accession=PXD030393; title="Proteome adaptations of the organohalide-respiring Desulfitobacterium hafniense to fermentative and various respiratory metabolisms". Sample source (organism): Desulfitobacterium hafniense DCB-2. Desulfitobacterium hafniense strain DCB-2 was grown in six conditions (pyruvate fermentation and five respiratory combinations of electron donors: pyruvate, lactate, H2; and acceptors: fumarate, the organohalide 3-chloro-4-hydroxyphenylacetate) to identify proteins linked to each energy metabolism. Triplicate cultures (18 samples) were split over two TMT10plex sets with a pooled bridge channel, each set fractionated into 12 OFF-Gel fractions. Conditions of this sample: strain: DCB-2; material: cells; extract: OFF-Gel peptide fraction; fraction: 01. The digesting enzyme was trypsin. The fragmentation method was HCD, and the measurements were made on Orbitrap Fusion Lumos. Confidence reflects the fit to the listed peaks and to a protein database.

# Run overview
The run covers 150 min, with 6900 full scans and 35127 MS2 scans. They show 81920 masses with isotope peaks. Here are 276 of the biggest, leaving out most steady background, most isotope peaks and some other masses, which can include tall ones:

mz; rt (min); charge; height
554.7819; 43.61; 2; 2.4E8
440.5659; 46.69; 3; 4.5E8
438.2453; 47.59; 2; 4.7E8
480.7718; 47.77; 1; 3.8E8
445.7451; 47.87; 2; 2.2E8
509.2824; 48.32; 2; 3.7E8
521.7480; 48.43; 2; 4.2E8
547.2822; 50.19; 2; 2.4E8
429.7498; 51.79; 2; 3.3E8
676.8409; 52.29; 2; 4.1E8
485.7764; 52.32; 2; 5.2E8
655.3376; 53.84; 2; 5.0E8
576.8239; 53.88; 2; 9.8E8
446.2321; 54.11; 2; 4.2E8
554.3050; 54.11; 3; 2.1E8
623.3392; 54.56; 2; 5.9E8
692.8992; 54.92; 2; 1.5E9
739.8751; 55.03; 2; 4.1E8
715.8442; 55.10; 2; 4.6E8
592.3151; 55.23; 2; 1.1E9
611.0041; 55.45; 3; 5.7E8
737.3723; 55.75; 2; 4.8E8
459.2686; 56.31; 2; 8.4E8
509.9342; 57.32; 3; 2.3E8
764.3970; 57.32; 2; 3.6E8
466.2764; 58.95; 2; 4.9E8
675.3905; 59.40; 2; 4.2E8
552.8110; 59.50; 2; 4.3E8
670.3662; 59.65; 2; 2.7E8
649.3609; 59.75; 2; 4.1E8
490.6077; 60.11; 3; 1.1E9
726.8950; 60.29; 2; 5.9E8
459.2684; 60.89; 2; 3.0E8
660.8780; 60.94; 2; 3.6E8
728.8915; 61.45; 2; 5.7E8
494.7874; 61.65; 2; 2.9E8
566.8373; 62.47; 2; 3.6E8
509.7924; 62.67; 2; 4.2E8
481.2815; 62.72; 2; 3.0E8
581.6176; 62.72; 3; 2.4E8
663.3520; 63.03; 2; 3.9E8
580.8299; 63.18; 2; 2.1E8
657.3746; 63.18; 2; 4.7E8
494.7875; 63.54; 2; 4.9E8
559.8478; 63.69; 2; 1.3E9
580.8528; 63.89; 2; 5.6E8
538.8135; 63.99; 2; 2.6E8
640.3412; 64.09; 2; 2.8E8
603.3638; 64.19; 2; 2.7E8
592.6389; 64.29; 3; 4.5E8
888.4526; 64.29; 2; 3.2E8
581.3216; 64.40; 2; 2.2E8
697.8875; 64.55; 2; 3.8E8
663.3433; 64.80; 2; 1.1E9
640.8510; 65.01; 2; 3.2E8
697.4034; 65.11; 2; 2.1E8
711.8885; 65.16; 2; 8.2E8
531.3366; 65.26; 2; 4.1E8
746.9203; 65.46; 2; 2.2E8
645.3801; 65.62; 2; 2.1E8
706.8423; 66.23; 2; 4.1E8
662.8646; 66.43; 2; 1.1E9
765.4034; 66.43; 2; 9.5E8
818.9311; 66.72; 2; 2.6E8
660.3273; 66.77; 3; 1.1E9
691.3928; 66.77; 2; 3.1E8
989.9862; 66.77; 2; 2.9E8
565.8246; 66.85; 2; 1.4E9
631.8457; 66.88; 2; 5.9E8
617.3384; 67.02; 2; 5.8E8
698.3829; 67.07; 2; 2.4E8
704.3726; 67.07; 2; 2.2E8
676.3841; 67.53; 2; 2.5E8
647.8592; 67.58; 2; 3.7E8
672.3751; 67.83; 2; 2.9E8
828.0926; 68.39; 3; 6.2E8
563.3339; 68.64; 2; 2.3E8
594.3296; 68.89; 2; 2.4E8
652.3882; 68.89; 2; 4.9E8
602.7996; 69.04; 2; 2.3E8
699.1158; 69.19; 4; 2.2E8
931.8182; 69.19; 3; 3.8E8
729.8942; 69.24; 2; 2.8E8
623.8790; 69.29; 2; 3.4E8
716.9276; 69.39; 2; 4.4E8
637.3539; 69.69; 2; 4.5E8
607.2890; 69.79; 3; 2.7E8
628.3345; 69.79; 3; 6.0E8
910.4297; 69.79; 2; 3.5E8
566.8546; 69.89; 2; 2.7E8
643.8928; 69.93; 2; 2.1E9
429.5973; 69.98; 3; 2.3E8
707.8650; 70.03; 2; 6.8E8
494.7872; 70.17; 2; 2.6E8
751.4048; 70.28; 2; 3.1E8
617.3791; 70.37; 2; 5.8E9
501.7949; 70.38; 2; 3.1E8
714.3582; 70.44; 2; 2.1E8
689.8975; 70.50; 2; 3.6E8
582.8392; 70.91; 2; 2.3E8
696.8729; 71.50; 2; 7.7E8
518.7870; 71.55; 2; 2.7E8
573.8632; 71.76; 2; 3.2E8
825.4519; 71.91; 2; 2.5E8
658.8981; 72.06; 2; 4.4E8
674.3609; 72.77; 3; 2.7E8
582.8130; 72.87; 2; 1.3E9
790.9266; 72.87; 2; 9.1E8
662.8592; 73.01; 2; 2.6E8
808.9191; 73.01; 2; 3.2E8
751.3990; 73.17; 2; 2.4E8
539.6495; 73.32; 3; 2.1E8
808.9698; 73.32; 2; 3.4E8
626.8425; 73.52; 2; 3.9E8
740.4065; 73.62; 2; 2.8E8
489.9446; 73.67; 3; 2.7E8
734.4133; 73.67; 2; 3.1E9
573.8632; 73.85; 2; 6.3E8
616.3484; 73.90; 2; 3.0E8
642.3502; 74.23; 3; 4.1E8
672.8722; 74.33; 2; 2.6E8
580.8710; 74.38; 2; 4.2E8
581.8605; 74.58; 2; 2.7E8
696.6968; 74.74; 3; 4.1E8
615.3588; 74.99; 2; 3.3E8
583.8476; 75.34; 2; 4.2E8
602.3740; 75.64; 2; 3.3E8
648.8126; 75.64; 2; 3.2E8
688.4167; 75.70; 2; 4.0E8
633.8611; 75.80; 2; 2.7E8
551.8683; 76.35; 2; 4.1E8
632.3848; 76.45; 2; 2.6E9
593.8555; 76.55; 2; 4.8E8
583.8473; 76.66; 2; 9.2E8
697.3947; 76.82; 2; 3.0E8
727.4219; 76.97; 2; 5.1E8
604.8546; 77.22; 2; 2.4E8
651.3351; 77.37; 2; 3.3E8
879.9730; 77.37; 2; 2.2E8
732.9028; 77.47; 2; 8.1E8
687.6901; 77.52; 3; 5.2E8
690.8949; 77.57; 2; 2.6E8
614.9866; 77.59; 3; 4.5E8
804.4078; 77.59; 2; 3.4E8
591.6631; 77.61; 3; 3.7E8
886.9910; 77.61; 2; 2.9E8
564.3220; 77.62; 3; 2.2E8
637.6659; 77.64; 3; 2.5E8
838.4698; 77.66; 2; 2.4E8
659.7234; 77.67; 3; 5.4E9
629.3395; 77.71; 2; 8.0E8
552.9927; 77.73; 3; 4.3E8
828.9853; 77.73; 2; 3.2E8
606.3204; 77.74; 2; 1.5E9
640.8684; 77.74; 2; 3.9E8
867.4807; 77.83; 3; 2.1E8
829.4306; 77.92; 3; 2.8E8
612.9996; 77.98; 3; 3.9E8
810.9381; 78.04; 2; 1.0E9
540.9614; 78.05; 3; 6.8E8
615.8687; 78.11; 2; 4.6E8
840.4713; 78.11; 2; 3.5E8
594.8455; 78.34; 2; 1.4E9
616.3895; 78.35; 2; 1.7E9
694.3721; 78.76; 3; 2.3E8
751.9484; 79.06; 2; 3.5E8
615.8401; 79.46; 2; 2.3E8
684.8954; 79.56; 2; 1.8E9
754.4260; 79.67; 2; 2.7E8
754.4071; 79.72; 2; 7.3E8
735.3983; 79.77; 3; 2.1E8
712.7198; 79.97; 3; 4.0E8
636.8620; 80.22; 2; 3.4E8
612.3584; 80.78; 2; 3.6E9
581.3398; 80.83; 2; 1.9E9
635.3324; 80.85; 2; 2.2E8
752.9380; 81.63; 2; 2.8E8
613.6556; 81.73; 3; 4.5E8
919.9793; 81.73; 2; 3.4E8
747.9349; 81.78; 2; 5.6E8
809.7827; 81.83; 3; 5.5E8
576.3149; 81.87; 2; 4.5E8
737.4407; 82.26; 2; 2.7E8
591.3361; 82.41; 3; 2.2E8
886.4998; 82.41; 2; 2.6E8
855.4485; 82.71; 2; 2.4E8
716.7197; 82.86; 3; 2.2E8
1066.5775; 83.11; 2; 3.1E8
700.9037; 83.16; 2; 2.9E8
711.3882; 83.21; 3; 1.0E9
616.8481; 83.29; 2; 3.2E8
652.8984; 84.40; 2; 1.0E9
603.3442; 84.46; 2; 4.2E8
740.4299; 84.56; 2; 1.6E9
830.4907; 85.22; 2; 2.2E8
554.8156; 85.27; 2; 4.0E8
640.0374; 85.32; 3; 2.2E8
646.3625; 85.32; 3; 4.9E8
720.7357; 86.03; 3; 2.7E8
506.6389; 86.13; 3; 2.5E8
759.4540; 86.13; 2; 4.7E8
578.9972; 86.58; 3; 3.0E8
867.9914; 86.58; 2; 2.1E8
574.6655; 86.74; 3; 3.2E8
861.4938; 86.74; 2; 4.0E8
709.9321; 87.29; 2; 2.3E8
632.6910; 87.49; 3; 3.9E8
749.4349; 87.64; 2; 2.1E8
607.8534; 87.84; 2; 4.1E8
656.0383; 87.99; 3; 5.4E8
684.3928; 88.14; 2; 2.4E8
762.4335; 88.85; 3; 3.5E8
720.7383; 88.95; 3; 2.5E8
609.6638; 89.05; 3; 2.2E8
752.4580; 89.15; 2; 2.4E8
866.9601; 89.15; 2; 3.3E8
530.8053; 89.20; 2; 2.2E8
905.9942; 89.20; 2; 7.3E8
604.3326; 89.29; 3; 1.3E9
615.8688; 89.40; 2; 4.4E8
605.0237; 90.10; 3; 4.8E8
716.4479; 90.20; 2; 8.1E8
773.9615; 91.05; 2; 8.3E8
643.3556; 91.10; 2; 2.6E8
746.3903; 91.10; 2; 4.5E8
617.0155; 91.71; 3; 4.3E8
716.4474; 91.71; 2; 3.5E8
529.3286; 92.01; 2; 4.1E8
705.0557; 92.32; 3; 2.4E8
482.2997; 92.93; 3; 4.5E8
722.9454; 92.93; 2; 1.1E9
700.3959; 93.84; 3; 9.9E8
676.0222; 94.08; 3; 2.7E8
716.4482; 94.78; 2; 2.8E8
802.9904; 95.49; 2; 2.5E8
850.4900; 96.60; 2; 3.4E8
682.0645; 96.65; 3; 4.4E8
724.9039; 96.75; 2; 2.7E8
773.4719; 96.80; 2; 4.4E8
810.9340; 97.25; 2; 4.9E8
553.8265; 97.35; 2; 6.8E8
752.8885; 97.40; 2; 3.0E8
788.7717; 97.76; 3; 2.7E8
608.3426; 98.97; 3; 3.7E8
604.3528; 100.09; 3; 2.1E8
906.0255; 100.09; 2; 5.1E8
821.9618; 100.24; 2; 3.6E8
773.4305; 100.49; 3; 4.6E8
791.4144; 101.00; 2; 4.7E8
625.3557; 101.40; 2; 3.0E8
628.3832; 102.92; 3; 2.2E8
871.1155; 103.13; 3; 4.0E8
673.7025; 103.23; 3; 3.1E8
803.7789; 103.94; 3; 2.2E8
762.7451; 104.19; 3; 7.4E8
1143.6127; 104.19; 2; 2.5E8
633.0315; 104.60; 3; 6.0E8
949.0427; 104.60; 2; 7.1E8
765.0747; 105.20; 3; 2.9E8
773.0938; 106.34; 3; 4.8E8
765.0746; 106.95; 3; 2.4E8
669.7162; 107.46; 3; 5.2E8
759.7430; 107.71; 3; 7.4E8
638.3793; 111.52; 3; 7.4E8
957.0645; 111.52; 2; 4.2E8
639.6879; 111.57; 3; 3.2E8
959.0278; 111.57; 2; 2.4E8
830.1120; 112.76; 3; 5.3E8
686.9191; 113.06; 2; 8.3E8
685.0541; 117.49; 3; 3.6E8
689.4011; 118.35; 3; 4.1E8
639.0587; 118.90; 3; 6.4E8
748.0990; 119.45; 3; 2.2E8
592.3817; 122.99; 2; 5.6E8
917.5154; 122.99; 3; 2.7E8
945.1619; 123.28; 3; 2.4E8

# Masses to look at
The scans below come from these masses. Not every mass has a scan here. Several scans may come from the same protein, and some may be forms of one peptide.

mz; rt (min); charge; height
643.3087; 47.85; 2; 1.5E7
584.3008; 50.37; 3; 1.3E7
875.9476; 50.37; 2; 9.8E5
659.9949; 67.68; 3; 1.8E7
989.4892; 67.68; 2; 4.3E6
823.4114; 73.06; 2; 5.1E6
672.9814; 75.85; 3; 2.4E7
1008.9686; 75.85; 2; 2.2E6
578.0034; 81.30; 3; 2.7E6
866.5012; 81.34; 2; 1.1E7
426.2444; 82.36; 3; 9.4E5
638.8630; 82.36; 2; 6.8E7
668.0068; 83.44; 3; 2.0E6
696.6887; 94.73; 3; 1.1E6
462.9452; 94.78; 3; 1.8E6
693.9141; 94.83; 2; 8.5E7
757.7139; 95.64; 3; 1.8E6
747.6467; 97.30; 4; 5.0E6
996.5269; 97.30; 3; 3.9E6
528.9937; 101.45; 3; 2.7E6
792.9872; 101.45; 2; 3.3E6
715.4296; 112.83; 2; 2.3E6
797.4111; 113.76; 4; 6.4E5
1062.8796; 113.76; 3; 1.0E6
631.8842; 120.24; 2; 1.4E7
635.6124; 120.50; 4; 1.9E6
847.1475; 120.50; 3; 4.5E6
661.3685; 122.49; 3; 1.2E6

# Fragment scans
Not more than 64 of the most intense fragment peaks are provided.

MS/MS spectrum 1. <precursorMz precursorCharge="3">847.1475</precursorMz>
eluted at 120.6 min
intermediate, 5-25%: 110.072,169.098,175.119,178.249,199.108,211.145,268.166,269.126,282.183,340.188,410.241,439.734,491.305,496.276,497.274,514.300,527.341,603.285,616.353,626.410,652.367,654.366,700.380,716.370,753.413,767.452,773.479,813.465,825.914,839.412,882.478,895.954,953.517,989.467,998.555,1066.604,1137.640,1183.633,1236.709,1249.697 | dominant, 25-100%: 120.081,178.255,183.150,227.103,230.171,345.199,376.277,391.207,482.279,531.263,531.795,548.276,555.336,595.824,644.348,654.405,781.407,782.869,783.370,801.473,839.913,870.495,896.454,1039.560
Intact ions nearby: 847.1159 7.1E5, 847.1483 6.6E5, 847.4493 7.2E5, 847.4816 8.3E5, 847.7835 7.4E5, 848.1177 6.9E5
Explained peaks:
376.277 y(1) +K[+229.1629]
491.305 y(2) +D
654.366 y(3) +Y
767.452 y(4) +L
882.478 y(5) +D
953.517 y(6) +A
1066.604 y(7) +I
1137.640 y(8) +A
1236.709 y(9) +V
531.263 b(3) +[+229.1629]-GDE
644.348 b(4) +I
781.407 b(5) +H
391.207 b(5)(2+)
439.734 b(6)(2+) +P
496.276 b(7)(2+) +L
531.795 b(8)(2+) +A
595.824 b(9)(2+) +Q
652.367 b(10)(2+) +I
616.353 a(4)
753.413 a(5)
282.183 internal PLA
410.241 internal PLAQ
110.072 imm H
230.171 whole tag
Interpretation: [+229.1629]-GDEIHPLAQIVAIADLYDK[+229.1629] (confidence 98%)
Source protein: Metal dependent phosphohydrolase (Dhaf_3058, B8G020)

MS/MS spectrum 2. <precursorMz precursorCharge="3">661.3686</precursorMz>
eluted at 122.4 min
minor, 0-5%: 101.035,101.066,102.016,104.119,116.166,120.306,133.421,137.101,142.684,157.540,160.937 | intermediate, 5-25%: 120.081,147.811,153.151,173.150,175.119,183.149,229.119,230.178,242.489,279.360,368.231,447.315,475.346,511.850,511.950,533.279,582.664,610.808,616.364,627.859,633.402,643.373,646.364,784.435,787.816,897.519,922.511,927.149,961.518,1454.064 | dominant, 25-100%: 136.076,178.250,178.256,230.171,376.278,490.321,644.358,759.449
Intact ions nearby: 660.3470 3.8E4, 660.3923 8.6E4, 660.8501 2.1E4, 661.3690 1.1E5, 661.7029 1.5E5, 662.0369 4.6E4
Explained peaks:
175.119 y(1) +R
961.518 y(8)
533.279 b(3) +[+229.1629]-DTS
646.364 b(4) +L
759.449 b(5) +I
922.511 b(6) +Y
784.435 y(7)-CH4SO
897.519 y(8)-CH4SO
136.076 imm Y
230.171 whole tag
Interpretation: [+229.1629]-DTSLIYVLAM[+15.9949]NDLLR (confidence 55%); anything else (confidence 45%)
Source protein: Polar amino acid ABC transporter, inner membrane subunit (Dhaf_4549, B8FWQ2), if the peptide is right

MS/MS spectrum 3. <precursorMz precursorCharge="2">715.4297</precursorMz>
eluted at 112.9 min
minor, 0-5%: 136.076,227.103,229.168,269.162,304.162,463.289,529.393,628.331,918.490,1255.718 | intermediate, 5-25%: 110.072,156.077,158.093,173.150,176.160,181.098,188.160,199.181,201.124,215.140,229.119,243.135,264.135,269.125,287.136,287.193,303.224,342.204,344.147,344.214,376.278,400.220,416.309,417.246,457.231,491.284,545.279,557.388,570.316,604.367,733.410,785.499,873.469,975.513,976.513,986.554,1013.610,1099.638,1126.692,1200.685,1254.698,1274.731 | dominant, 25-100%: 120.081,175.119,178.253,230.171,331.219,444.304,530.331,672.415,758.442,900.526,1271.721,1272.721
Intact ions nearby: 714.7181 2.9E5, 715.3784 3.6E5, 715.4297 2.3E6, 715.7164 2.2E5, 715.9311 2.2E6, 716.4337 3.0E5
Explained peaks:
175.119 y(1) +R
304.162 y(2) +E
417.246 y(3) +L
530.331 y(4) +I
758.442 y(6) +LD
873.469 y(7) +D
986.554 y(8) +I
1099.638 y(9) +L
331.219 b(1) +[+229.1629]-T
444.304 b(2) +L
557.388 b(3) +I
672.415 b(4) +D
785.499 b(5) +L
900.526 b(6) +D
1013.610 b(7) +I
1126.692 b(8) +L
158.093 y(1)-NH3
287.136 y(2)-NH3
400.220 y(3)-NH3
628.331 y(5)-NH3
303.224 a(1)
416.309 a(2)
529.393 a(3)
201.124 internal ID-CO
215.140 internal LE-CO
229.119 internal ID
243.135 internal LE
342.204 internal LID
344.147 internal DLD
457.231 internal IDLD
230.171 whole tag
Interpretation: [+229.1629]-TLIDLDILER (confidence 99%)
Source protein: ATPase (Dhaf_4501, B8FWK4)

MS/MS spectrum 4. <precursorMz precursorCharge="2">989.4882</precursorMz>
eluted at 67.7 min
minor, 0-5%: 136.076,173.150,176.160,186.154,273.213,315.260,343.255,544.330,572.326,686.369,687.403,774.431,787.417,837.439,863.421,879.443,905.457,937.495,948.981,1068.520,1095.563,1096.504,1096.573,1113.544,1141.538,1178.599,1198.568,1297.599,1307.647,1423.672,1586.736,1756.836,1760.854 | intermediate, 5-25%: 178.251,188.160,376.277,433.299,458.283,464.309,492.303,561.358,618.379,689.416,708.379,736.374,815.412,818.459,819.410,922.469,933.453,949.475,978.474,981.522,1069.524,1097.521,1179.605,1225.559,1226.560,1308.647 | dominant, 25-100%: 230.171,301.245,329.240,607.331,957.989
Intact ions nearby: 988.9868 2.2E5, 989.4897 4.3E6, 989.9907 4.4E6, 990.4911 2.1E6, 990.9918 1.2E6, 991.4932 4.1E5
Explained peaks:
376.277 y(1) +K[+229.1629]
433.299 y(2) +G
561.358 y(3) +Q
618.379 y(4) +G
689.416 y(5) +A
818.459 y(6) +E
981.522 y(7) +Y
1095.563 y(8) +N
329.240 b(1) +[+229.1629]-V
492.303 b(2) +Y
607.331 b(3) +D
736.374 b(4) +E
544.330 y(3)-NH3
1178.599 y(9)-CH4SO
1307.647 y(10)-CH4SO
819.410 b(5)-CH4SO
933.453 b(6)-CH4SO
1225.559 b(8)-CH4SO
301.245 a(1)
464.309 a(2)
708.379 a(4)
136.076 imm Y
230.171 whole tag
1096.573 y(8) isotope
Interpretation: [+229.1629]-VYDEM[+15.9949]NYEAGQGK[+229.1629] (confidence 99%)
Source protein: Metal dependent phosphohydrolase (Dhaf_3058, B8G020)

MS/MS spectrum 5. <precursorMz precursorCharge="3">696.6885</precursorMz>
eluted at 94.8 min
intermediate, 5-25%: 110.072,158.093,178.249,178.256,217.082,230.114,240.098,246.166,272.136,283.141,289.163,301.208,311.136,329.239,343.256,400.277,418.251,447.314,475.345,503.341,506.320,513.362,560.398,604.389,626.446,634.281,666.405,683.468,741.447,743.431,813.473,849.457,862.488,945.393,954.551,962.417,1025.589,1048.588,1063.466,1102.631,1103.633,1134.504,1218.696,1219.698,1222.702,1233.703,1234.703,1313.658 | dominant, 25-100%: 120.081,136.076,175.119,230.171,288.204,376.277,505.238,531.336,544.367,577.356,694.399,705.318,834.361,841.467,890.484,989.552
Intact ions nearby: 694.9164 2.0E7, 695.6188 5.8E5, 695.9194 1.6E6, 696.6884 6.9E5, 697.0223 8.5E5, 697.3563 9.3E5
Explained peaks:
175.119 y(1) +R
289.163 y(2) +N
505.238 y(4) +SE
634.281 y(5) +E
705.318 y(6) +A
834.361 y(7) +E
962.417 y(8) +Q
1063.466 y(9) +T
1134.504 y(10) +A
418.251 b(2) +[+229.1629]-TS
531.336 b(3) +I
694.399 b(4) +Y
841.467 b(5) +F
954.551 b(6) +L
1025.589 b(7) +A
158.093 y(1)-NH3
272.136 y(2)-NH3
945.393 y(8)-NH3
503.341 a(3)
666.405 a(4)
813.473 a(5)
217.082 internal ES
230.114 internal TQ
120.081 imm F
136.076 imm Y
230.171 whole tag
Interpretation: [+229.1629]-TSIYFLATQEAESENR (confidence 99%)
Source protein: ATPase (Dhaf_4501, B8FWK4)

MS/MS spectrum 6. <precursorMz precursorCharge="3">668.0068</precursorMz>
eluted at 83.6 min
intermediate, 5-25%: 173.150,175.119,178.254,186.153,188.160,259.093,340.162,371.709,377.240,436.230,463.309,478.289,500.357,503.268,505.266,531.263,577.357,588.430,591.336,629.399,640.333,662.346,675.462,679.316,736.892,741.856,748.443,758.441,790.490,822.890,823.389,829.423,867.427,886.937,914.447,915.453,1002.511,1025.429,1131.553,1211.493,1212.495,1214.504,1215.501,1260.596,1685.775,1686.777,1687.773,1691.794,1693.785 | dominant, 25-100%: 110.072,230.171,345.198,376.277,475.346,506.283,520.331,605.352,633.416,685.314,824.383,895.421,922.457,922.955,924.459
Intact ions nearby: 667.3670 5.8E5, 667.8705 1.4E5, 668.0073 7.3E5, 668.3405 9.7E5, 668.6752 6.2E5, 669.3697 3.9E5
Explained peaks:
175.119 y(1) +R
500.357 y(4) +ILV
629.399 y(5) +E
758.441 y(6) +E
1002.511 y(8) +DE
1131.553 y(9) +E
1260.596 y(10) +E
377.240 b(1) +[+229.1629]-F
506.283 b(2) +E
605.352 b(3) +V
371.709 b(4)(2+) +H
436.230 b(5)(2+) +E
914.447 b(13)(2+)
478.289 a(2)
577.357 a(3)
110.072 imm H
230.171 whole tag
Interpretation: [+229.1629]-FEVHEEDEEEILVR (confidence 99%)
Source protein: Flagellar protein FlaG protein (Dhaf_4161, B8FTS7)

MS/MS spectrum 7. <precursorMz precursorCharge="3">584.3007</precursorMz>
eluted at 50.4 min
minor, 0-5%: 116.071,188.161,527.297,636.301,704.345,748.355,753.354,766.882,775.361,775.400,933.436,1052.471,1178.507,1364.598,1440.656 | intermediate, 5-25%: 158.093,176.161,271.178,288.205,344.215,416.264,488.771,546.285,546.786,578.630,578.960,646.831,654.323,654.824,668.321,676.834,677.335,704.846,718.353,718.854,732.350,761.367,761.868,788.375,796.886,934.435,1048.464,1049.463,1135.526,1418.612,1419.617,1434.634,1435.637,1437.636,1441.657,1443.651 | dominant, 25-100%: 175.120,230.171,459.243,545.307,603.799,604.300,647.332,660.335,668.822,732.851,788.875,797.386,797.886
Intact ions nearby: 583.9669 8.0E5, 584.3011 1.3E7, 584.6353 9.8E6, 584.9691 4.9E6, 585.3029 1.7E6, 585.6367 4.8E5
Explained peaks:
175.120 y(1) +R
288.205 y(2) +L
416.264 y(3) +Q
545.307 y(4) +E
660.335 y(5) +D
775.361 y(6) +D
646.831 y(8)(2+) +C[+57.0215]K[+229.1629]
704.345 y(9)(2+) +D
344.215 b(1) +[+229.1629]-N
459.243 b(2) +D
488.771 b(4)(2+) +C[+57.0215]K[+229.1629]
546.285 b(5)(2+) +D
603.799 b(6)(2+) +D
668.321 b(7)(2+) +E
732.350 b(8)(2+) +Q
158.093 y(1)-NH3
271.178 y(2)-NH3
527.297 y(4)-H2O
578.630 precursor-NH3(3+)
748.355 internal DC[+57.0215]K[+229.1629]D
230.171 whole tag
546.786 b(5)(2+) isotope
604.300 b(6)(2+) isotope
668.822 b(7)(2+) isotope
732.851 b(8)(2+) isotope
Interpretation: [+229.1629]-NDC[+57.0215]K[+229.1629]DDEQLR (confidence 99%)
Source protein: Phosphatidylglycerol lysyltransferase C-terminal domain-containing protein (Dhaf_2382, B8FTH7)

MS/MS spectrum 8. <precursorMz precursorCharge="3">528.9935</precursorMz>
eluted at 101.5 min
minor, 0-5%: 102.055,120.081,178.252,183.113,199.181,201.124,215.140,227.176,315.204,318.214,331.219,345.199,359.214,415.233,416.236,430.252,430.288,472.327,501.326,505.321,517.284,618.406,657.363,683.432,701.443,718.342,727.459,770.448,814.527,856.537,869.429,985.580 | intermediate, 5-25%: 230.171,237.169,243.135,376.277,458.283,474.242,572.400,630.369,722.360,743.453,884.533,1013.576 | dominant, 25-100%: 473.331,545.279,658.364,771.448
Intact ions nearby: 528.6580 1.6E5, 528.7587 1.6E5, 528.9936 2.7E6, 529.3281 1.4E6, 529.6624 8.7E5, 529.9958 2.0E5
Explained peaks:
376.277 y(1) +K[+229.1629]
473.331 y(2) +P
237.169 y(2)(2+)
572.400 y(3) +V
701.443 y(4) +E
814.527 y(5) +L
359.214 b(1) +[+229.1629]-E
474.242 b(2) +D
545.279 b(3) +A
658.364 b(4) +L
771.448 b(5) +L
884.533 b(6) +L
1013.576 b(7) +E
683.432 y(4)-H2O
331.219 a(1)
517.284 a(3)
630.369 a(4)
743.453 a(5)
856.537 a(6)
985.580 a(7)
199.181 internal LL-CO
215.140 internal LE-CO
227.176 internal LL
243.135 internal LE
102.055 imm E
230.171 whole tag
Interpretation: [+229.1629]-EDALLLEVPK[+229.1629] (confidence 99%)
Source protein: Transcriptional regulator, GntR family (Dhaf_0194, B8FZH9)

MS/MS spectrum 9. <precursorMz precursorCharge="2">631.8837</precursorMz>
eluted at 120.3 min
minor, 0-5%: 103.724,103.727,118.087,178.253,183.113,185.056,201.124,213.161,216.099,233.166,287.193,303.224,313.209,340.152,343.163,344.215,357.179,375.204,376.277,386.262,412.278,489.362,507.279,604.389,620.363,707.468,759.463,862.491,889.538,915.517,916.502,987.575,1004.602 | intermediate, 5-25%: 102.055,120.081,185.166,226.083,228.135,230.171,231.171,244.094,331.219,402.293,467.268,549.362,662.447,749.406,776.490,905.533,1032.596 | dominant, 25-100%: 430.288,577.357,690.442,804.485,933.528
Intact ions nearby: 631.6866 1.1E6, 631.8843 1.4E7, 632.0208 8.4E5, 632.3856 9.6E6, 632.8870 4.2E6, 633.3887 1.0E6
Explained peaks:
118.087 y(1) +V
231.171 y(2) +L
331.219 b(1) +[+229.1629]-T
430.288 b(2) +V
577.357 b(3) +F
690.442 b(4) +I
804.485 b(5) +N
933.528 b(6) +E
1032.596 b(7) +V
213.161 y(2)-H2O
412.278 b(2)-H2O
915.517 b(6)-H2O
916.502 b(6)-NH3
303.224 a(1)
402.293 a(2)
549.362 a(3)
662.447 a(4)
776.490 a(5)
905.533 a(6)
1004.602 a(7)
216.099 internal NE-CO
226.083 internal NE-H2O
228.135 internal IN
244.094 internal NE
343.163 internal NEV
357.179 internal INE
375.204 internal FIN
102.055 imm E
120.081 imm F
230.171 whole tag
Interpretation: [+229.1629]-TVFINEVLV (confidence 99%)
Source protein: Metal dependent phosphohydrolase (Dhaf_3058, B8G020)

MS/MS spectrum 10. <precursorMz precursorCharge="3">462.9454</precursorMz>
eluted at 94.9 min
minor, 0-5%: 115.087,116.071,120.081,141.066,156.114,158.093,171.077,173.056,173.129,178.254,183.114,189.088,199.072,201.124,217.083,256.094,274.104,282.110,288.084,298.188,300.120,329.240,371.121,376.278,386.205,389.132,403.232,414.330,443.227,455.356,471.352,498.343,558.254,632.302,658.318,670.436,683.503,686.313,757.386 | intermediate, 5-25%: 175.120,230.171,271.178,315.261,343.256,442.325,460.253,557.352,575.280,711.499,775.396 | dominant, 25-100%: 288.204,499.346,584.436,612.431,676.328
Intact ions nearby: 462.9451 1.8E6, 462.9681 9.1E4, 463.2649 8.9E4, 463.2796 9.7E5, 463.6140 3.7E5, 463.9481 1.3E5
Explained peaks:
175.120 y(1) +R
288.204 y(2) +L
403.232 y(3) +D
460.253 y(4) +G
575.280 y(5) +D
676.328 y(6) +T
775.396 y(7) +V
343.256 b(1) +[+229.1629]-L
442.325 b(2) +V
499.346 b(3) +G
612.431 b(4) +I
711.499 b(5) +V
158.093 y(1)-NH3
271.178 y(2)-NH3
386.205 y(3)-NH3
443.227 y(4)-NH3
558.254 y(5)-NH3
658.318 y(6)-H2O
757.386 y(7)-H2O
315.261 a(1)
414.330 a(2)
471.352 a(3)
584.436 a(4)
683.503 a(5)
173.056 internal DG
173.129 internal VT-CO
183.114 internal VT-H2O
189.088 internal TD-CO
199.072 internal TD-H2O
201.124 internal VT
217.083 internal TD
256.094 internal TDG-H2O
274.104 internal TDG
288.084 internal DGD
389.132 internal TDGD
230.171 whole tag
Interpretation: [+229.1629]-LVGIVTDGDLR (confidence 99%)
Source protein: CBS domain containing protein (Dhaf_4941, B8G0J8)

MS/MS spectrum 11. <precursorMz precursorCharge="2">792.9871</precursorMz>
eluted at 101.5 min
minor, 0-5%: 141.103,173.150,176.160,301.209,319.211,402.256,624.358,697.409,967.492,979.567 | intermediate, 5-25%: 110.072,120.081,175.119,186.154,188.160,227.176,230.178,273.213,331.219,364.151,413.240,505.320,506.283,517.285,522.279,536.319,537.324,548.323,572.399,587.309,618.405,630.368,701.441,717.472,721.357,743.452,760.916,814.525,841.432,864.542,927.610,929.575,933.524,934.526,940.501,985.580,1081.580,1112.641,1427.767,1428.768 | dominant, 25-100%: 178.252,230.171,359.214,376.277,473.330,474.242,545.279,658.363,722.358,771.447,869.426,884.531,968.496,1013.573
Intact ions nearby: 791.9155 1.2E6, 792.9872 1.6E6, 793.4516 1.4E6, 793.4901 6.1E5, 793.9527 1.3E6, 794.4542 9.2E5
Same neutral mass as scan 8, in a different charge state and at about the same time. Shared peaks include that scan's b(5), b(6), b(7), y(1), y(2), y(3), y(4) and y(5).
Explained peaks:
376.277 y(1) +K[+229.1629]
473.330 y(2) +P
572.399 y(3) +V
701.441 y(4) +E
814.525 y(5) +L
927.610 y(6) +L
359.214 b(1) +[+229.1629]-E
474.242 b(2) +D
545.279 b(3) +A
658.363 b(4) +L
771.447 b(5) +L
884.531 b(6) +L
1013.573 b(7) +E
1112.641 b(8) +V
331.219 a(1)
517.285 a(3)
630.368 a(4)
743.452 a(5)
985.580 a(7)
227.176 internal LL
413.240 internal DALL
230.171 whole tag
Interpretation: [+229.1629]-EDALLLEVPK[+229.1629] (confidence 99%)
Source protein: Transcriptional regulator, GntR family (Dhaf_0194, B8FZH9)
Probable co-eluting peptide: [+229.1629]-EFTDFVIEK[+229.1629], 2+, precursor 793.45. Ions: y(2) 505.320, b(2) 506.283, y(3) 618.405, y(4) 717.472, b(4) 722.358, y(5) 864.542, b(5) 869.426, b(6) 968.496, y(6) 979.567, b(7) 1081.580

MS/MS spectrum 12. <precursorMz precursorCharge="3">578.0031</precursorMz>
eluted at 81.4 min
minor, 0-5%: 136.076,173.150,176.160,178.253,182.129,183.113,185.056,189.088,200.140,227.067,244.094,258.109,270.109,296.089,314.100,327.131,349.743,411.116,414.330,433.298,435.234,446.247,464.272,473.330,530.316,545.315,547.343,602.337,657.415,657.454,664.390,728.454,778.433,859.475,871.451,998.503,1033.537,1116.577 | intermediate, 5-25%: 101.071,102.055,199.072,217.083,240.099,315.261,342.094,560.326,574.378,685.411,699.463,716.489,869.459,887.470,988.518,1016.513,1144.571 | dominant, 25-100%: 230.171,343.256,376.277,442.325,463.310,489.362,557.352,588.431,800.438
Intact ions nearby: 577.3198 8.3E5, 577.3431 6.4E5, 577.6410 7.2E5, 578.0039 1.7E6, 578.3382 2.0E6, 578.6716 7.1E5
Explained peaks:
376.277 y(1) +K[+229.1629]
489.362 y(2) +L
588.431 y(3) +V
716.489 y(4) +Q
343.256 b(1) +[+229.1629]-I
442.325 b(2) +V
557.352 b(3) +D
685.411 b(4) +Q
800.438 b(5) +D
887.470 b(6) +S
1016.513 b(7) +E
1144.571 b(8) +Q
699.463 y(4)-NH3
869.459 b(6)-H2O
998.503 b(7)-H2O
315.261 a(1)
414.330 a(2)
657.415 a(4)
859.475 a(6)
988.518 a(7)
1116.577 a(8)
189.088 internal SE-CO
199.072 internal SE-H2O
217.083 internal SE
240.099 internal EQ-H2O
244.094 internal DQ
258.109 internal EQ
101.071 imm Q
102.055 imm E
230.171 whole tag
Interpretation: [+229.1629]-IVDQDSEQVLK[+229.1629] (confidence 99%)
Source protein: Flagellar protein FlaG protein (Dhaf_4161, B8FTS7)

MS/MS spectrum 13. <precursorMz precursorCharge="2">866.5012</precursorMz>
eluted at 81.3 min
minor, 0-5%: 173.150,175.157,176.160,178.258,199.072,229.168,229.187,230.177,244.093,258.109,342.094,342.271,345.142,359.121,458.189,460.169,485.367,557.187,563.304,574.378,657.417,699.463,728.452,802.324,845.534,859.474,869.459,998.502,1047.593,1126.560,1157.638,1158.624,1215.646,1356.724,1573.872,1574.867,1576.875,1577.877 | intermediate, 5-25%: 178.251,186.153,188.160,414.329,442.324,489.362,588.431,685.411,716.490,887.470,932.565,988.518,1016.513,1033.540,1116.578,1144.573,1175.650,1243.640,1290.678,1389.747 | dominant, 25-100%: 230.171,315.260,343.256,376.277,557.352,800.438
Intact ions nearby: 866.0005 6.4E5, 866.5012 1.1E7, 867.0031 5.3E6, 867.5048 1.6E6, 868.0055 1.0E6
Same neutral mass as scan 12, in a different charge state and at about the same time. The peaks in common include scan 12's b(5), b(6), b(7), b(8), y(1), y(2), y(3) and y(4).
Explained peaks:
376.277 y(1) +K[+229.1629]
489.362 y(2) +L
588.431 y(3) +V
716.490 y(4) +Q
845.534 y(5) +E
932.565 y(6) +S
1047.593 y(7) +D
1175.650 y(8) +Q
1290.678 y(9) +D
1389.747 y(10) +V
343.256 b(1) +[+229.1629]-I
442.324 b(2) +V
557.352 b(3) +D
685.411 b(4) +Q
800.438 b(5) +D
887.470 b(6) +S
1016.513 b(7) +E
1144.573 b(8) +Q
1243.640 b(9) +V
1356.724 b(10) +L
699.463 y(4)-NH3
1157.638 y(8)-H2O
1158.624 y(8)-NH3
869.459 b(6)-H2O
998.502 b(7)-H2O
1126.560 b(8)-H2O
315.260 a(1)
414.329 a(2)
657.417 a(4)
859.474 a(6)
988.518 a(7)
1116.578 a(8)
1215.646 a(9)
244.093 internal DQ
258.109 internal EQ
345.142 internal SEQ
359.121 internal DQD
458.189 internal VDQD
460.169 internal QDSE
230.171 whole tag
Interpretation: [+229.1629]-IVDQDSEQVLK[+229.1629] (confidence 99%)
Source protein: Flagellar protein FlaG protein (Dhaf_4161, B8FTS7)

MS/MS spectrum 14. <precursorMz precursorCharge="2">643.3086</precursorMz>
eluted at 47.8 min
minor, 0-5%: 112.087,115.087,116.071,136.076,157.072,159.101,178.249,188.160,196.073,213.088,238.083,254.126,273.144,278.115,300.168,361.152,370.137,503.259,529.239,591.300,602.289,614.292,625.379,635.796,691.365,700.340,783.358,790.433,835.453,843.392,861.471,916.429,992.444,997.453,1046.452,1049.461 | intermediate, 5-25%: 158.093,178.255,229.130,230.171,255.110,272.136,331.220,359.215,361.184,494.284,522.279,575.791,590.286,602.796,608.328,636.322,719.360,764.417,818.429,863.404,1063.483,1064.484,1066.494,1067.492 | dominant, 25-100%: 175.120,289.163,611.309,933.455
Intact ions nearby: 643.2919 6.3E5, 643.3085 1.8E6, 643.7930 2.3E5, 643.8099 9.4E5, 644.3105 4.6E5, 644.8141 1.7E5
Explained peaks:
175.120 y(1) +R
289.163 y(2) +N
503.259 y(4) +VD
359.215 b(1) +[+229.1629]-E
522.279 b(2) +Y
636.322 b(3) +N
783.358 b(4) +M[+15.9949]
997.453 b(6) +VD
158.093 y(1)-NH3
272.136 y(2)-NH3
700.340 y(6)-CH4SO
863.404 y(7)-CH4SO
719.360 b(4)-CH4SO
818.429 b(5)-CH4SO
933.455 b(6)-CH4SO
331.220 a(1)
494.284 a(2)
608.328 a(3)
611.309 precursor-CH4SO(2+)
278.115 internal YN
112.087 imm R-NH3
136.076 imm Y
230.171 whole tag
Interpretation: [+229.1629]-EYNM[+15.9949]VDNR (confidence 99%)
Source protein: Metal dependent phosphohydrolase (Dhaf_3058, B8G020)

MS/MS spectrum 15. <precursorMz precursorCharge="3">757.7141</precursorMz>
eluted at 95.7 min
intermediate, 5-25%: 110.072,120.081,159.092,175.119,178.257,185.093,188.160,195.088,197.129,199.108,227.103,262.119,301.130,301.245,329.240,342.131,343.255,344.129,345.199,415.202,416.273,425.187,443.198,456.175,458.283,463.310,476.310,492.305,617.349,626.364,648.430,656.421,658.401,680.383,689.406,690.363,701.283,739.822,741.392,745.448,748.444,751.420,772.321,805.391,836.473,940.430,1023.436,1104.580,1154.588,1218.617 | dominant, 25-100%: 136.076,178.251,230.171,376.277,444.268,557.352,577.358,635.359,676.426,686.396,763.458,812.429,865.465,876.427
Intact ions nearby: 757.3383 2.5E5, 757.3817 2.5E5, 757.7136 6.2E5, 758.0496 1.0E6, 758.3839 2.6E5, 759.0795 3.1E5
Explained peaks:
175.119 y(1) +R
940.430 y(8)
329.240 b(1) +[+229.1629]-V
476.310 b(2) +F
577.358 b(3) +T
676.426 b(4) +V
763.458 b(5) +S
1104.580 b(8) +PED
1218.617 b(9) +N
690.363 y(6)-CH4SO
805.391 y(7)-CH4SO
876.427 y(8)-CH4SO
745.448 b(5)-H2O
301.245 a(1)
648.430 a(4)
342.131 internal PED
456.175 internal PEDN
120.081 imm F
230.171 whole tag
Interpretation: [+229.1629]-VFTVSPEDNIADTM[+15.9949]ALM[+15.9949]R (confidence 99%)
Source protein: CBS domain containing protein (Dhaf_4941, B8G0J8)
Probable co-eluting peptide: [+229.1629]-TFTTANWNEEVLGSDK[+229.1629], 3+, precursor 757.40. Ions: y(1) 376.277, y(4) 635.359, b(4) 680.383, y(5) 748.444, b(5) 751.420, b(6) 865.465

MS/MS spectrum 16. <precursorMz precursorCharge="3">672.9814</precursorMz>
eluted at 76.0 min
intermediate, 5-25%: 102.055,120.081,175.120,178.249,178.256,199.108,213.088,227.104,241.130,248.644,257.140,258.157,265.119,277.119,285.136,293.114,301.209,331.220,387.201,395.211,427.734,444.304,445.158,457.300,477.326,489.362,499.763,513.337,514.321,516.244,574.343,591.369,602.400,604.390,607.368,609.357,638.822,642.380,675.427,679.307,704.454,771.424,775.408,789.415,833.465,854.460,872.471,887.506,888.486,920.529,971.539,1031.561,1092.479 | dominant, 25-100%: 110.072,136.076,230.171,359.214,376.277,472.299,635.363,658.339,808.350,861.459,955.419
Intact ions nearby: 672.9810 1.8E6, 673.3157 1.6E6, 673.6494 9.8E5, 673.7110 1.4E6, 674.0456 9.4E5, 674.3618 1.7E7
Explained peaks:
175.120 y(1) +R
359.214 b(1) +[+229.1629]-E
472.299 b(2) +L
635.363 b(3) +Y
861.459 b(5) +PE
499.763 b(6)(2+) +H
258.157 y(2)-CH4SO
387.201 y(3)-CH4SO
516.244 y(4)-CH4SO
679.307 y(5)-CH4SO
808.350 y(6)-CH4SO
955.419 y(7)-CH4SO
1092.479 y(8)-CH4SO
331.220 a(1)
444.304 a(2)
607.368 a(3)
833.465 a(5)
199.108 internal PE-CO
227.104 internal PE
257.140 internal HF-CO
265.119 internal EY-CO
277.119 internal FE
285.136 internal HF
293.114 internal EY
102.055 imm E
110.072 imm H
120.081 imm F
136.076 imm Y
230.171 whole tag
Interpretation: [+229.1629]-ELYPEHFEYEEM[+15.9949]R (confidence 99%)
Source protein: Phosphatidylglycerol lysyltransferase C-terminal domain-containing protein (Dhaf_2382, B8FTH7)
Probable co-eluting peptide: [+229.1629]-AGQGDLTVQSEINTK[+229.1629], 3+, precursor 673.71. Ions: y(1) 376.277, y(2) 477.326, y(3) 591.369, b(5) 658.339, y(4) 704.454, b(6) 771.424, b(7) 872.471, y(6) 920.529, b(8) 971.539

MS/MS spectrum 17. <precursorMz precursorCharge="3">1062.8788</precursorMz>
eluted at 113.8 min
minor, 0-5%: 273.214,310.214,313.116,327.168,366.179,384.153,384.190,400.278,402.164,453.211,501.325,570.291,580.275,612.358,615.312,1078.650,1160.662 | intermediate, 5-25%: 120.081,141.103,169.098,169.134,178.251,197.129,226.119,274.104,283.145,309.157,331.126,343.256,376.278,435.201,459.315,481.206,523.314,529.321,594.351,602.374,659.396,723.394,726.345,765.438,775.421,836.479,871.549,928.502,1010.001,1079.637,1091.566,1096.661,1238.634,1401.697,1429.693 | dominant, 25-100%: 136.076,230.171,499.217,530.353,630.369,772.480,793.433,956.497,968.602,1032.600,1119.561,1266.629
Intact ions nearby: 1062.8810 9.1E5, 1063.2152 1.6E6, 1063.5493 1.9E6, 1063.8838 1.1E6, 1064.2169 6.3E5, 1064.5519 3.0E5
Explained peaks:
376.278 y(1) +K[+229.1629]
523.314 y(2) +M[+15.9949]
594.351 y(3) +A
723.394 y(4) +E
836.479 y(5) +L
1032.600 y(7) +PV
1160.662 y(8) +Q
343.256 b(1) +[+229.1629]-L
400.278 b(2) +G
529.321 b(3) +E
630.369 b(4) +T
793.433 b(5) +Y
956.497 b(6) +Y
1119.561 b(7) +Y
1266.629 b(8) +F
1429.693 b(9) +Y
459.315 y(2)-CH4SO
530.353 y(3)-CH4SO
659.396 y(4)-CH4SO
772.480 y(5)-CH4SO
871.549 y(6)-CH4SO
968.602 y(7)-CH4SO
1096.661 y(8)-CH4SO
612.358 b(4)-H2O
775.421 b(5)-H2O
501.325 a(3)
602.374 a(4)
765.438 a(5)
928.502 a(6)
1091.566 a(7)
1238.634 a(8)
1401.697 a(9)
141.103 internal PA-CO
169.098 internal PA
169.134 internal PV-CO
197.129 internal PV
226.119 internal QP
274.104 internal TGD
310.214 internal PVL
327.168 internal PAGT
331.126 internal GTGD
384.190 internal PAGTG
499.217 internal PAGTGD
120.081 imm F
136.076 imm Y
230.171 whole tag
Interpretation: [+229.1629]-LGETYYYFYPAGTGDVQPVLEAM[+15.9949]K[+229.1629] (confidence 99%)
Source protein: Phosphatidylglycerol lysyltransferase C-terminal domain-containing protein (Dhaf_2382, B8FTH7)

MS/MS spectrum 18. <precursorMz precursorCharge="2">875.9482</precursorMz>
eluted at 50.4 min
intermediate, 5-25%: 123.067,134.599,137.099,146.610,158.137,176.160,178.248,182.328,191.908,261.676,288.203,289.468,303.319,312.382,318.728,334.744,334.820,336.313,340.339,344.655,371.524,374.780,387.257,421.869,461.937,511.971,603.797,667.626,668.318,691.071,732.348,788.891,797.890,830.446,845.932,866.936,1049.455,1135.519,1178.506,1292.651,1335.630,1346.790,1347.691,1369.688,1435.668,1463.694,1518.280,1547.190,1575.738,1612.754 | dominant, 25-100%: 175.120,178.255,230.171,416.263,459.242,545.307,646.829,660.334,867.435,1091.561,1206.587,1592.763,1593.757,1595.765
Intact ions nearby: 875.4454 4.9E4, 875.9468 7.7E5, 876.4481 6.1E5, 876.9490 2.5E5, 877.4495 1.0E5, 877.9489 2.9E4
Same neutral mass as scan 7, at another charge and at about the same time. Recurring here: that scan's b(7)(2+), b(8)(2+), y(1), y(2), y(3), y(4), y(5) and y(8)(2+).
Explained peaks:
175.120 y(1) +R
288.203 y(2) +L
416.263 y(3) +Q
545.307 y(4) +E
660.334 y(5) +D
1292.651 y(8) +C[+57.0215]K[+229.1629]D
646.829 y(8)(2+)
459.242 b(2) +[+229.1629]-ND
1091.561 b(5) +C[+57.0215]K[+229.1629]D
1206.587 b(6) +D
603.797 b(6)(2+)
1335.630 b(7) +E
668.318 b(7)(2+)
1463.694 b(8) +Q
732.348 b(8)(2+)
788.891 b(9)(2+) +L
866.936 precursor-H2O(2+)
867.435 precursor-NH3(2+)
230.171 whole tag
Interpretation: [+229.1629]-NDC[+57.0215]K[+229.1629]DDEQLR (confidence 99%)
Source protein: Phosphatidylglycerol lysyltransferase C-terminal domain-containing protein (Dhaf_2382, B8FTH7)

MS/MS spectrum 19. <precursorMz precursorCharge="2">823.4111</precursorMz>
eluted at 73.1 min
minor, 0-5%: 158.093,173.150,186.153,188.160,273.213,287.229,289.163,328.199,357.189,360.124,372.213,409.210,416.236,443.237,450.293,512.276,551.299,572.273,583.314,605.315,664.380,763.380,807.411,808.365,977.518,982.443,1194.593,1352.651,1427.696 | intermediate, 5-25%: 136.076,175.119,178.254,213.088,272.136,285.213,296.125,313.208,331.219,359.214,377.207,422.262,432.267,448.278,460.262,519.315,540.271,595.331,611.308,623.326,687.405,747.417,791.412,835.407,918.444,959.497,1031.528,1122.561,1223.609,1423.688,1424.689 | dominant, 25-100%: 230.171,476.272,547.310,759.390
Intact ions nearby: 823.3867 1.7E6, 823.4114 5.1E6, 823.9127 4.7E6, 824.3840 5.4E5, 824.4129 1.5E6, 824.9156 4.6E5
Explained peaks:
175.119 y(1) +R
289.163 y(2) +N
551.299 y(4) +YV
664.380 y(5) +I
359.214 b(1) +[+229.1629]-E
460.262 b(2) +T
623.326 b(3) +Y
835.407 b(5) +PD
982.443 b(6) +M[+15.9949]
158.093 y(1)-NH3
272.136 y(2)-NH3
747.417 y(6)-CH4SO
959.497 y(8)-CH4SO
1122.561 y(9)-CH4SO
1223.609 y(10)-CH4SO
605.315 b(3)-H2O
918.444 b(6)-CH4SO
1031.528 b(7)-CH4SO
1194.593 b(8)-CH4SO
331.219 a(1)
432.267 a(2)
595.331 a(3)
807.411 a(5)
791.412 precursor-CH4SO(2+)
360.124 internal PDM[+15.9949]
136.076 imm Y
230.171 whole tag
Interpretation: [+229.1629]-ETYPDM[+15.9949]IYVNR (confidence 99%)
Source protein: Phosphatidylglycerol lysyltransferase C-terminal domain-containing protein (Dhaf_2382, B8FTH7)

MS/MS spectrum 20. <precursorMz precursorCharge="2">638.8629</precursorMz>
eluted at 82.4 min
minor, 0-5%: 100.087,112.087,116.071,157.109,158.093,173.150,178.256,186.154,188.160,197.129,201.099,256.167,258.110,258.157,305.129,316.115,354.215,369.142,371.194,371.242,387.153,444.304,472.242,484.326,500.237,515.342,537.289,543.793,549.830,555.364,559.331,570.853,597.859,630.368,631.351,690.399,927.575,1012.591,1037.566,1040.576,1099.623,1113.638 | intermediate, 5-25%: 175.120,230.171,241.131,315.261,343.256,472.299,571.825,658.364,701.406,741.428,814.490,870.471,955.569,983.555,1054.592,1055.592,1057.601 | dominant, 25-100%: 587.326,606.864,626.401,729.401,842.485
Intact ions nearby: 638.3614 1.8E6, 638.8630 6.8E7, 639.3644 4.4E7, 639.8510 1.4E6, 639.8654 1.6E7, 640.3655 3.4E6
Explained peaks:
175.120 y(1) +R
690.399 y(6)
343.256 b(1) +[+229.1629]-I
472.299 b(2) +E
587.326 b(3) +D
658.364 b(4) +A
729.401 b(5) +A
842.485 b(6) +L
955.569 b(7) +L
157.109 y(1)-H2O
158.093 y(1)-NH3
258.157 y(2)-CH4SO
305.129 y(2)-NH3
371.242 y(3)-CH4SO
484.326 y(4)-CH4SO
555.364 y(5)-CH4SO
626.401 y(6)-CH4SO
741.428 y(7)-CH4SO
870.471 y(8)-CH4SO
315.261 a(1)
444.304 a(2)
559.331 a(3)
630.368 a(4)
701.406 a(5)
814.490 a(6)
927.575 a(7)
606.864 precursor-CH4SO(2+)
256.167 internal AAL
258.110 internal DAA
316.115 internal EDA
371.194 internal DAAL
387.153 internal EDAA
112.087 imm R-NH3
230.171 whole tag
Interpretation: [+229.1629]-IEDAALLM[+15.9949]R (confidence 99%)
Source protein: CBS domain containing protein (Dhaf_4941, B8G0J8)

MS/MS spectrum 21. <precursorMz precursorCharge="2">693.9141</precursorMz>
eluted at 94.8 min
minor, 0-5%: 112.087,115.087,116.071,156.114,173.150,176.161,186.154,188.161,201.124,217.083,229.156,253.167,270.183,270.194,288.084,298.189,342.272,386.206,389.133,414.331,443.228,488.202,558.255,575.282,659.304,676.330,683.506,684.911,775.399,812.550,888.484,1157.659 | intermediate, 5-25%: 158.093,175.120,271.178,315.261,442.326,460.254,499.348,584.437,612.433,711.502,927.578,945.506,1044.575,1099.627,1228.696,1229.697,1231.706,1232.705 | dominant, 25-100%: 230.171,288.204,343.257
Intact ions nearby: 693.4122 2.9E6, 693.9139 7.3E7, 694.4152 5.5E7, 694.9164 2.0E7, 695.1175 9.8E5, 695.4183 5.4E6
The same neutral mass as scan 10, at another charge and at about the same time. Recurring here: scan 10's b(4), b(5), y(1), y(2), y(4), y(5), y(6) and y(7).
Explained peaks:
175.120 y(1) +R
288.204 y(2) +L
460.254 y(4) +GD
575.282 y(5) +D
676.330 y(6) +T
775.399 y(7) +V
888.484 y(8) +I
945.506 y(9) +G
1044.575 y(10) +V
343.257 b(1) +[+229.1629]-L
442.326 b(2) +V
499.348 b(3) +G
612.433 b(4) +I
711.502 b(5) +V
812.550 b(6) +T
927.578 b(7) +D
1099.627 b(9) +GD
158.093 y(1)-NH3
270.194 y(2)-H2O
271.178 y(2)-NH3
386.206 y(3)-NH3
443.228 y(4)-NH3
558.255 y(5)-NH3
659.304 y(6)-NH3
315.261 a(1)
414.331 a(2)
584.437 a(4)
683.506 a(5)
684.911 precursor-H2O(2+)
201.124 internal VT
217.083 internal TD
270.183 internal VGI
288.084 internal DGD
389.133 internal TDGD
112.087 imm R-NH3
230.171 whole tag
Interpretation: [+229.1629]-LVGIVTDGDLR (confidence 99%)
Source protein: CBS domain containing protein (Dhaf_4941, B8G0J8)

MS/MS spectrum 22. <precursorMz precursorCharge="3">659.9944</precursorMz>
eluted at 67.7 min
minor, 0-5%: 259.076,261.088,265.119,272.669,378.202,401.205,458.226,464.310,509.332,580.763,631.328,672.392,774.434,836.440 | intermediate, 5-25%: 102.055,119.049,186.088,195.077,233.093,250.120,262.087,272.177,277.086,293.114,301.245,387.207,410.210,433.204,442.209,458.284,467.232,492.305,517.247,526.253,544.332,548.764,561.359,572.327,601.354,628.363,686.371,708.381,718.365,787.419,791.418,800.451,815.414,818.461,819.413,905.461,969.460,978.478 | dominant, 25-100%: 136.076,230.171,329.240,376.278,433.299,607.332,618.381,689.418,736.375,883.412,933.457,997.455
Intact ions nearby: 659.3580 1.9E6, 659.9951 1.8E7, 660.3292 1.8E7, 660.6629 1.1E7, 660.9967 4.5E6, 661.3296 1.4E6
Same neutral mass as scan 4, in a different charge state and at about the same time. Shared peaks include scan 4's b(3), b(4), y(1), y(2), y(3), y(4), y(5) and y(6).
Explained peaks:
376.278 y(1) +K[+229.1629]
433.299 y(2) +G
561.359 y(3) +Q
618.381 y(4) +G
689.418 y(5) +A
818.461 y(6) +E
329.240 b(1) +[+229.1629]-V
492.305 b(2) +Y
607.332 b(3) +D
736.375 b(4) +E
883.412 b(5) +M[+15.9949]
997.455 b(6) +N
544.332 y(3)-NH3
272.669 y(3)-NH3(2+)
601.354 y(4)-NH3
672.392 y(5)-NH3
800.451 y(6)-H2O
718.365 b(4)-H2O
819.413 b(5)-CH4SO
933.457 b(6)-CH4SO
301.245 a(1)
464.310 a(2)
708.381 a(4)
969.460 a(6)
186.088 internal GQ
259.076 internal EM[+15.9949]-H2O
262.087 internal M[+15.9949]N
265.119 internal YE-CO
277.086 internal EM[+15.9949]
293.114 internal YE
102.055 imm E
136.076 imm Y
230.171 whole tag
Interpretation: [+229.1629]-VYDEM[+15.9949]NYEAGQGK[+229.1629] (confidence 99%)
Source protein: Metal dependent phosphohydrolase (Dhaf_3058, B8G020)

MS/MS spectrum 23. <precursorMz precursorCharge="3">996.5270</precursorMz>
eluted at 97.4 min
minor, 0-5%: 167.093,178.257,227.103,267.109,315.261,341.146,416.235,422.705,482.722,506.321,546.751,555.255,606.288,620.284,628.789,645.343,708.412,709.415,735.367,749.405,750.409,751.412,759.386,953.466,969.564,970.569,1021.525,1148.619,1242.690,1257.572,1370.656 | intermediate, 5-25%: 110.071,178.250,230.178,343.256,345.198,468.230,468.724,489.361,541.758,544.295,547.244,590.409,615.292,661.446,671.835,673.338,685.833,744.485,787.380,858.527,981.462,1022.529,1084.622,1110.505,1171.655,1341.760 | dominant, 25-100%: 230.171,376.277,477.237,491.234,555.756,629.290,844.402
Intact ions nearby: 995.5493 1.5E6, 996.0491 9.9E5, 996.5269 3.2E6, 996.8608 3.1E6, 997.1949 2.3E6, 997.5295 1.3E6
Explained peaks:
376.277 y(1) +K[+229.1629]
489.361 y(2) +L
590.409 y(3) +T
661.446 y(4) +A
1148.619 y(8)
345.198 b(1) +[+229.1629]-D
416.235 b(2) +A
544.295 b(3) +Q
673.338 b(4) +E
787.380 b(5) +N
844.402 b(6) +G
981.462 b(7) +H
491.234 b(7)(2+)
1110.505 b(8) +E
555.756 b(8)(2+)
1257.572 b(9) +F
629.290 b(9)(2+)
1370.656 b(10) +I
685.833 b(10)(2+)
735.367 b(11)(2+) +V
744.485 y(5)-CH4SO
858.527 y(6)-CH4SO
1084.622 y(8)-CH4SO
1171.655 y(9)-CH4SO
1341.760 y(11)-CH4SO
751.412 y(12)-NH3(2+)
482.722 b(7)-NH3(2+)
546.751 b(8)-H2O(2+)
547.244 b(8)-NH3(2+)
620.284 b(9)-H2O(2+)
645.343 a(4)
759.386 a(5)
953.466 a(7)
227.103 internal PE
267.109 internal HE
341.146 internal PEN
110.071 imm H
230.171 whole tag
Interpretation: [+229.1629]-DAQENGHEFIVLGISPENM[+15.9949]ATLK[+229.1629] (confidence 99%)
Source protein: Phosphatidylglycerol lysyltransferase C-terminal domain-containing protein (Dhaf_2382, B8FTH7)

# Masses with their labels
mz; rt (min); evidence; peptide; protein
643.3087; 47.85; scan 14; [+229.1629]-EYNM[+15.9949]VDNR; Metal dependent phosphohydrolase (B8G020)
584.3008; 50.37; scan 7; [+229.1629]-NDC[+57.0215]K[+229.1629]DDEQLR; Phosphatidylglycerol lysyltransferase C-terminal domain-containing protein (B8FTH7)
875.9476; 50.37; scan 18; [+229.1629]-NDC[+57.0215]K[+229.1629]DDEQLR; Phosphatidylglycerol lysyltransferase C-terminal domain-containing protein (B8FTH7)
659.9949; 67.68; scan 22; [+229.1629]-VYDEM[+15.9949]NYEAGQGK[+229.1629]; Metal dependent phosphohydrolase (B8G020)
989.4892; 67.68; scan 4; [+229.1629]-VYDEM[+15.9949]NYEAGQGK[+229.1629]; Metal dependent phosphohydrolase (B8G020)
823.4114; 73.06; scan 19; [+229.1629]-ETYPDM[+15.9949]IYVNR; Phosphatidylglycerol lysyltransferase C-terminal domain-containing protein (B8FTH7)
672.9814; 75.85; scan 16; [+229.1629]-ELYPEHFEYEEM[+15.9949]R; Phosphatidylglycerol lysyltransferase C-terminal domain-containing protein (B8FTH7)
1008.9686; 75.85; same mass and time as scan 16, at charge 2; [+229.1629]-ELYPEHFEYEEM[+15.9949]R; Phosphatidylglycerol lysyltransferase C-terminal domain-containing protein (B8FTH7)
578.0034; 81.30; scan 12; [+229.1629]-IVDQDSEQVLK[+229.1629]; Flagellar protein FlaG protein (B8FTS7)
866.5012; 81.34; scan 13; [+229.1629]-IVDQDSEQVLK[+229.1629]; Flagellar protein FlaG protein (B8FTS7)
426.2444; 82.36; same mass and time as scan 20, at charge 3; [+229.1629]-IEDAALLM[+15.9949]R; CBS domain containing protein (B8G0J8)
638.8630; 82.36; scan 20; [+229.1629]-IEDAALLM[+15.9949]R; CBS domain containing protein (B8G0J8)
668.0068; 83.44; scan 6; [+229.1629]-FEVHEEDEEEILVR; Flagellar protein FlaG protein (B8FTS7)
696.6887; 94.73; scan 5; [+229.1629]-TSIYFLATQEAESENR; ATPase (B8FWK4)
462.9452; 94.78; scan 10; [+229.1629]-LVGIVTDGDLR; CBS domain containing protein (B8G0J8)
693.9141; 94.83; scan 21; [+229.1629]-LVGIVTDGDLR; CBS domain containing protein (B8G0J8)
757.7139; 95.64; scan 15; [+229.1629]-VFTVSPEDNIADTM[+15.9949]ALM[+15.9949]R; CBS domain containing protein (B8G0J8)
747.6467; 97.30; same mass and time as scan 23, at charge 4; [+229.1629]-DAQENGHEFIVLGISPENM[+15.9949]ATLK[+229.1629]; Phosphatidylglycerol lysyltransferase C-terminal domain-containing protein (B8FTH7)
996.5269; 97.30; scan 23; [+229.1629]-DAQENGHEFIVLGISPENM[+15.9949]ATLK[+229.1629]; Phosphatidylglycerol lysyltransferase C-terminal domain-containing protein (B8FTH7)
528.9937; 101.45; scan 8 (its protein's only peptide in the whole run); [+229.1629]-EDALLLEVPK[+229.1629]; Transcriptional regulator, GntR family (B8FZH9) (rests on one peptide)
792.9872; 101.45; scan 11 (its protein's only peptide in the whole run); [+229.1629]-EDALLLEVPK[+229.1629]; Transcriptional regulator, GntR family (B8FZH9) (rests on one peptide)
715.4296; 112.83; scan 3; [+229.1629]-TLIDLDILER; ATPase (B8FWK4)
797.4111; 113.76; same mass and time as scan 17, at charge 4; [+229.1629]-LGETYYYFYPAGTGDVQPVLEAM[+15.9949]K[+229.1629]; Phosphatidylglycerol lysyltransferase C-terminal domain-containing protein (B8FTH7)
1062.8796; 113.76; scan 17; [+229.1629]-LGETYYYFYPAGTGDVQPVLEAM[+15.9949]K[+229.1629]; Phosphatidylglycerol lysyltransferase C-terminal domain-containing protein (B8FTH7)
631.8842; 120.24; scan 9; [+229.1629]-TVFINEVLV; Metal dependent phosphohydrolase (B8G020)
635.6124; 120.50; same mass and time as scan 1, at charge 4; [+229.1629]-GDEIHPLAQIVAIADLYDK[+229.1629]; Metal dependent phosphohydrolase (B8G020)
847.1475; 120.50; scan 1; [+229.1629]-GDEIHPLAQIVAIADLYDK[+229.1629]; Metal dependent phosphohydrolase (B8G020)
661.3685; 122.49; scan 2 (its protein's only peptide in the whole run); [+229.1629]-DTSLIYVLAM[+15.9949]NDLLR (uncertain); Polar amino acid ABC transporter, inner membrane subunit (B8FWQ2), if the peptide is right (rests on one peptide)

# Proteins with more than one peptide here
- Scans 1, 4, 9, 14 and 22: 4 peptides of Metal dependent phosphohydrolase (Dhaf_3058, B8G020). These scans cover residues 231-249 and 323-352 of its 352 residues.
- Scans 3 and 5: 2 peptides of ATPase (Dhaf_4501, B8FWK4). These scans cover residues 48-63 and 280-289 of its 462 residues.
- Scans 6, 12 and 13: 2 peptides of Flagellar protein FlaG protein (Dhaf_4161, B8FTS7). These scans cover residues 75-99 of its 125 residues.
- Scans 7, 16, 17, 18, 19 and 23: 5 peptides of Phosphatidylglycerol lysyltransferase C-terminal domain-containing protein (Dhaf_2382, B8FTH7). These scans cover residues 58-81, 83-118, 178-187 and 258-268 of its 299 residues.
- Scans 10, 15, 20 and 21: 3 peptides of CBS domain containing protein (Dhaf_4941, B8G0J8). These scans cover residues 11-28, 43-53 and 94-102 of its 208 residues.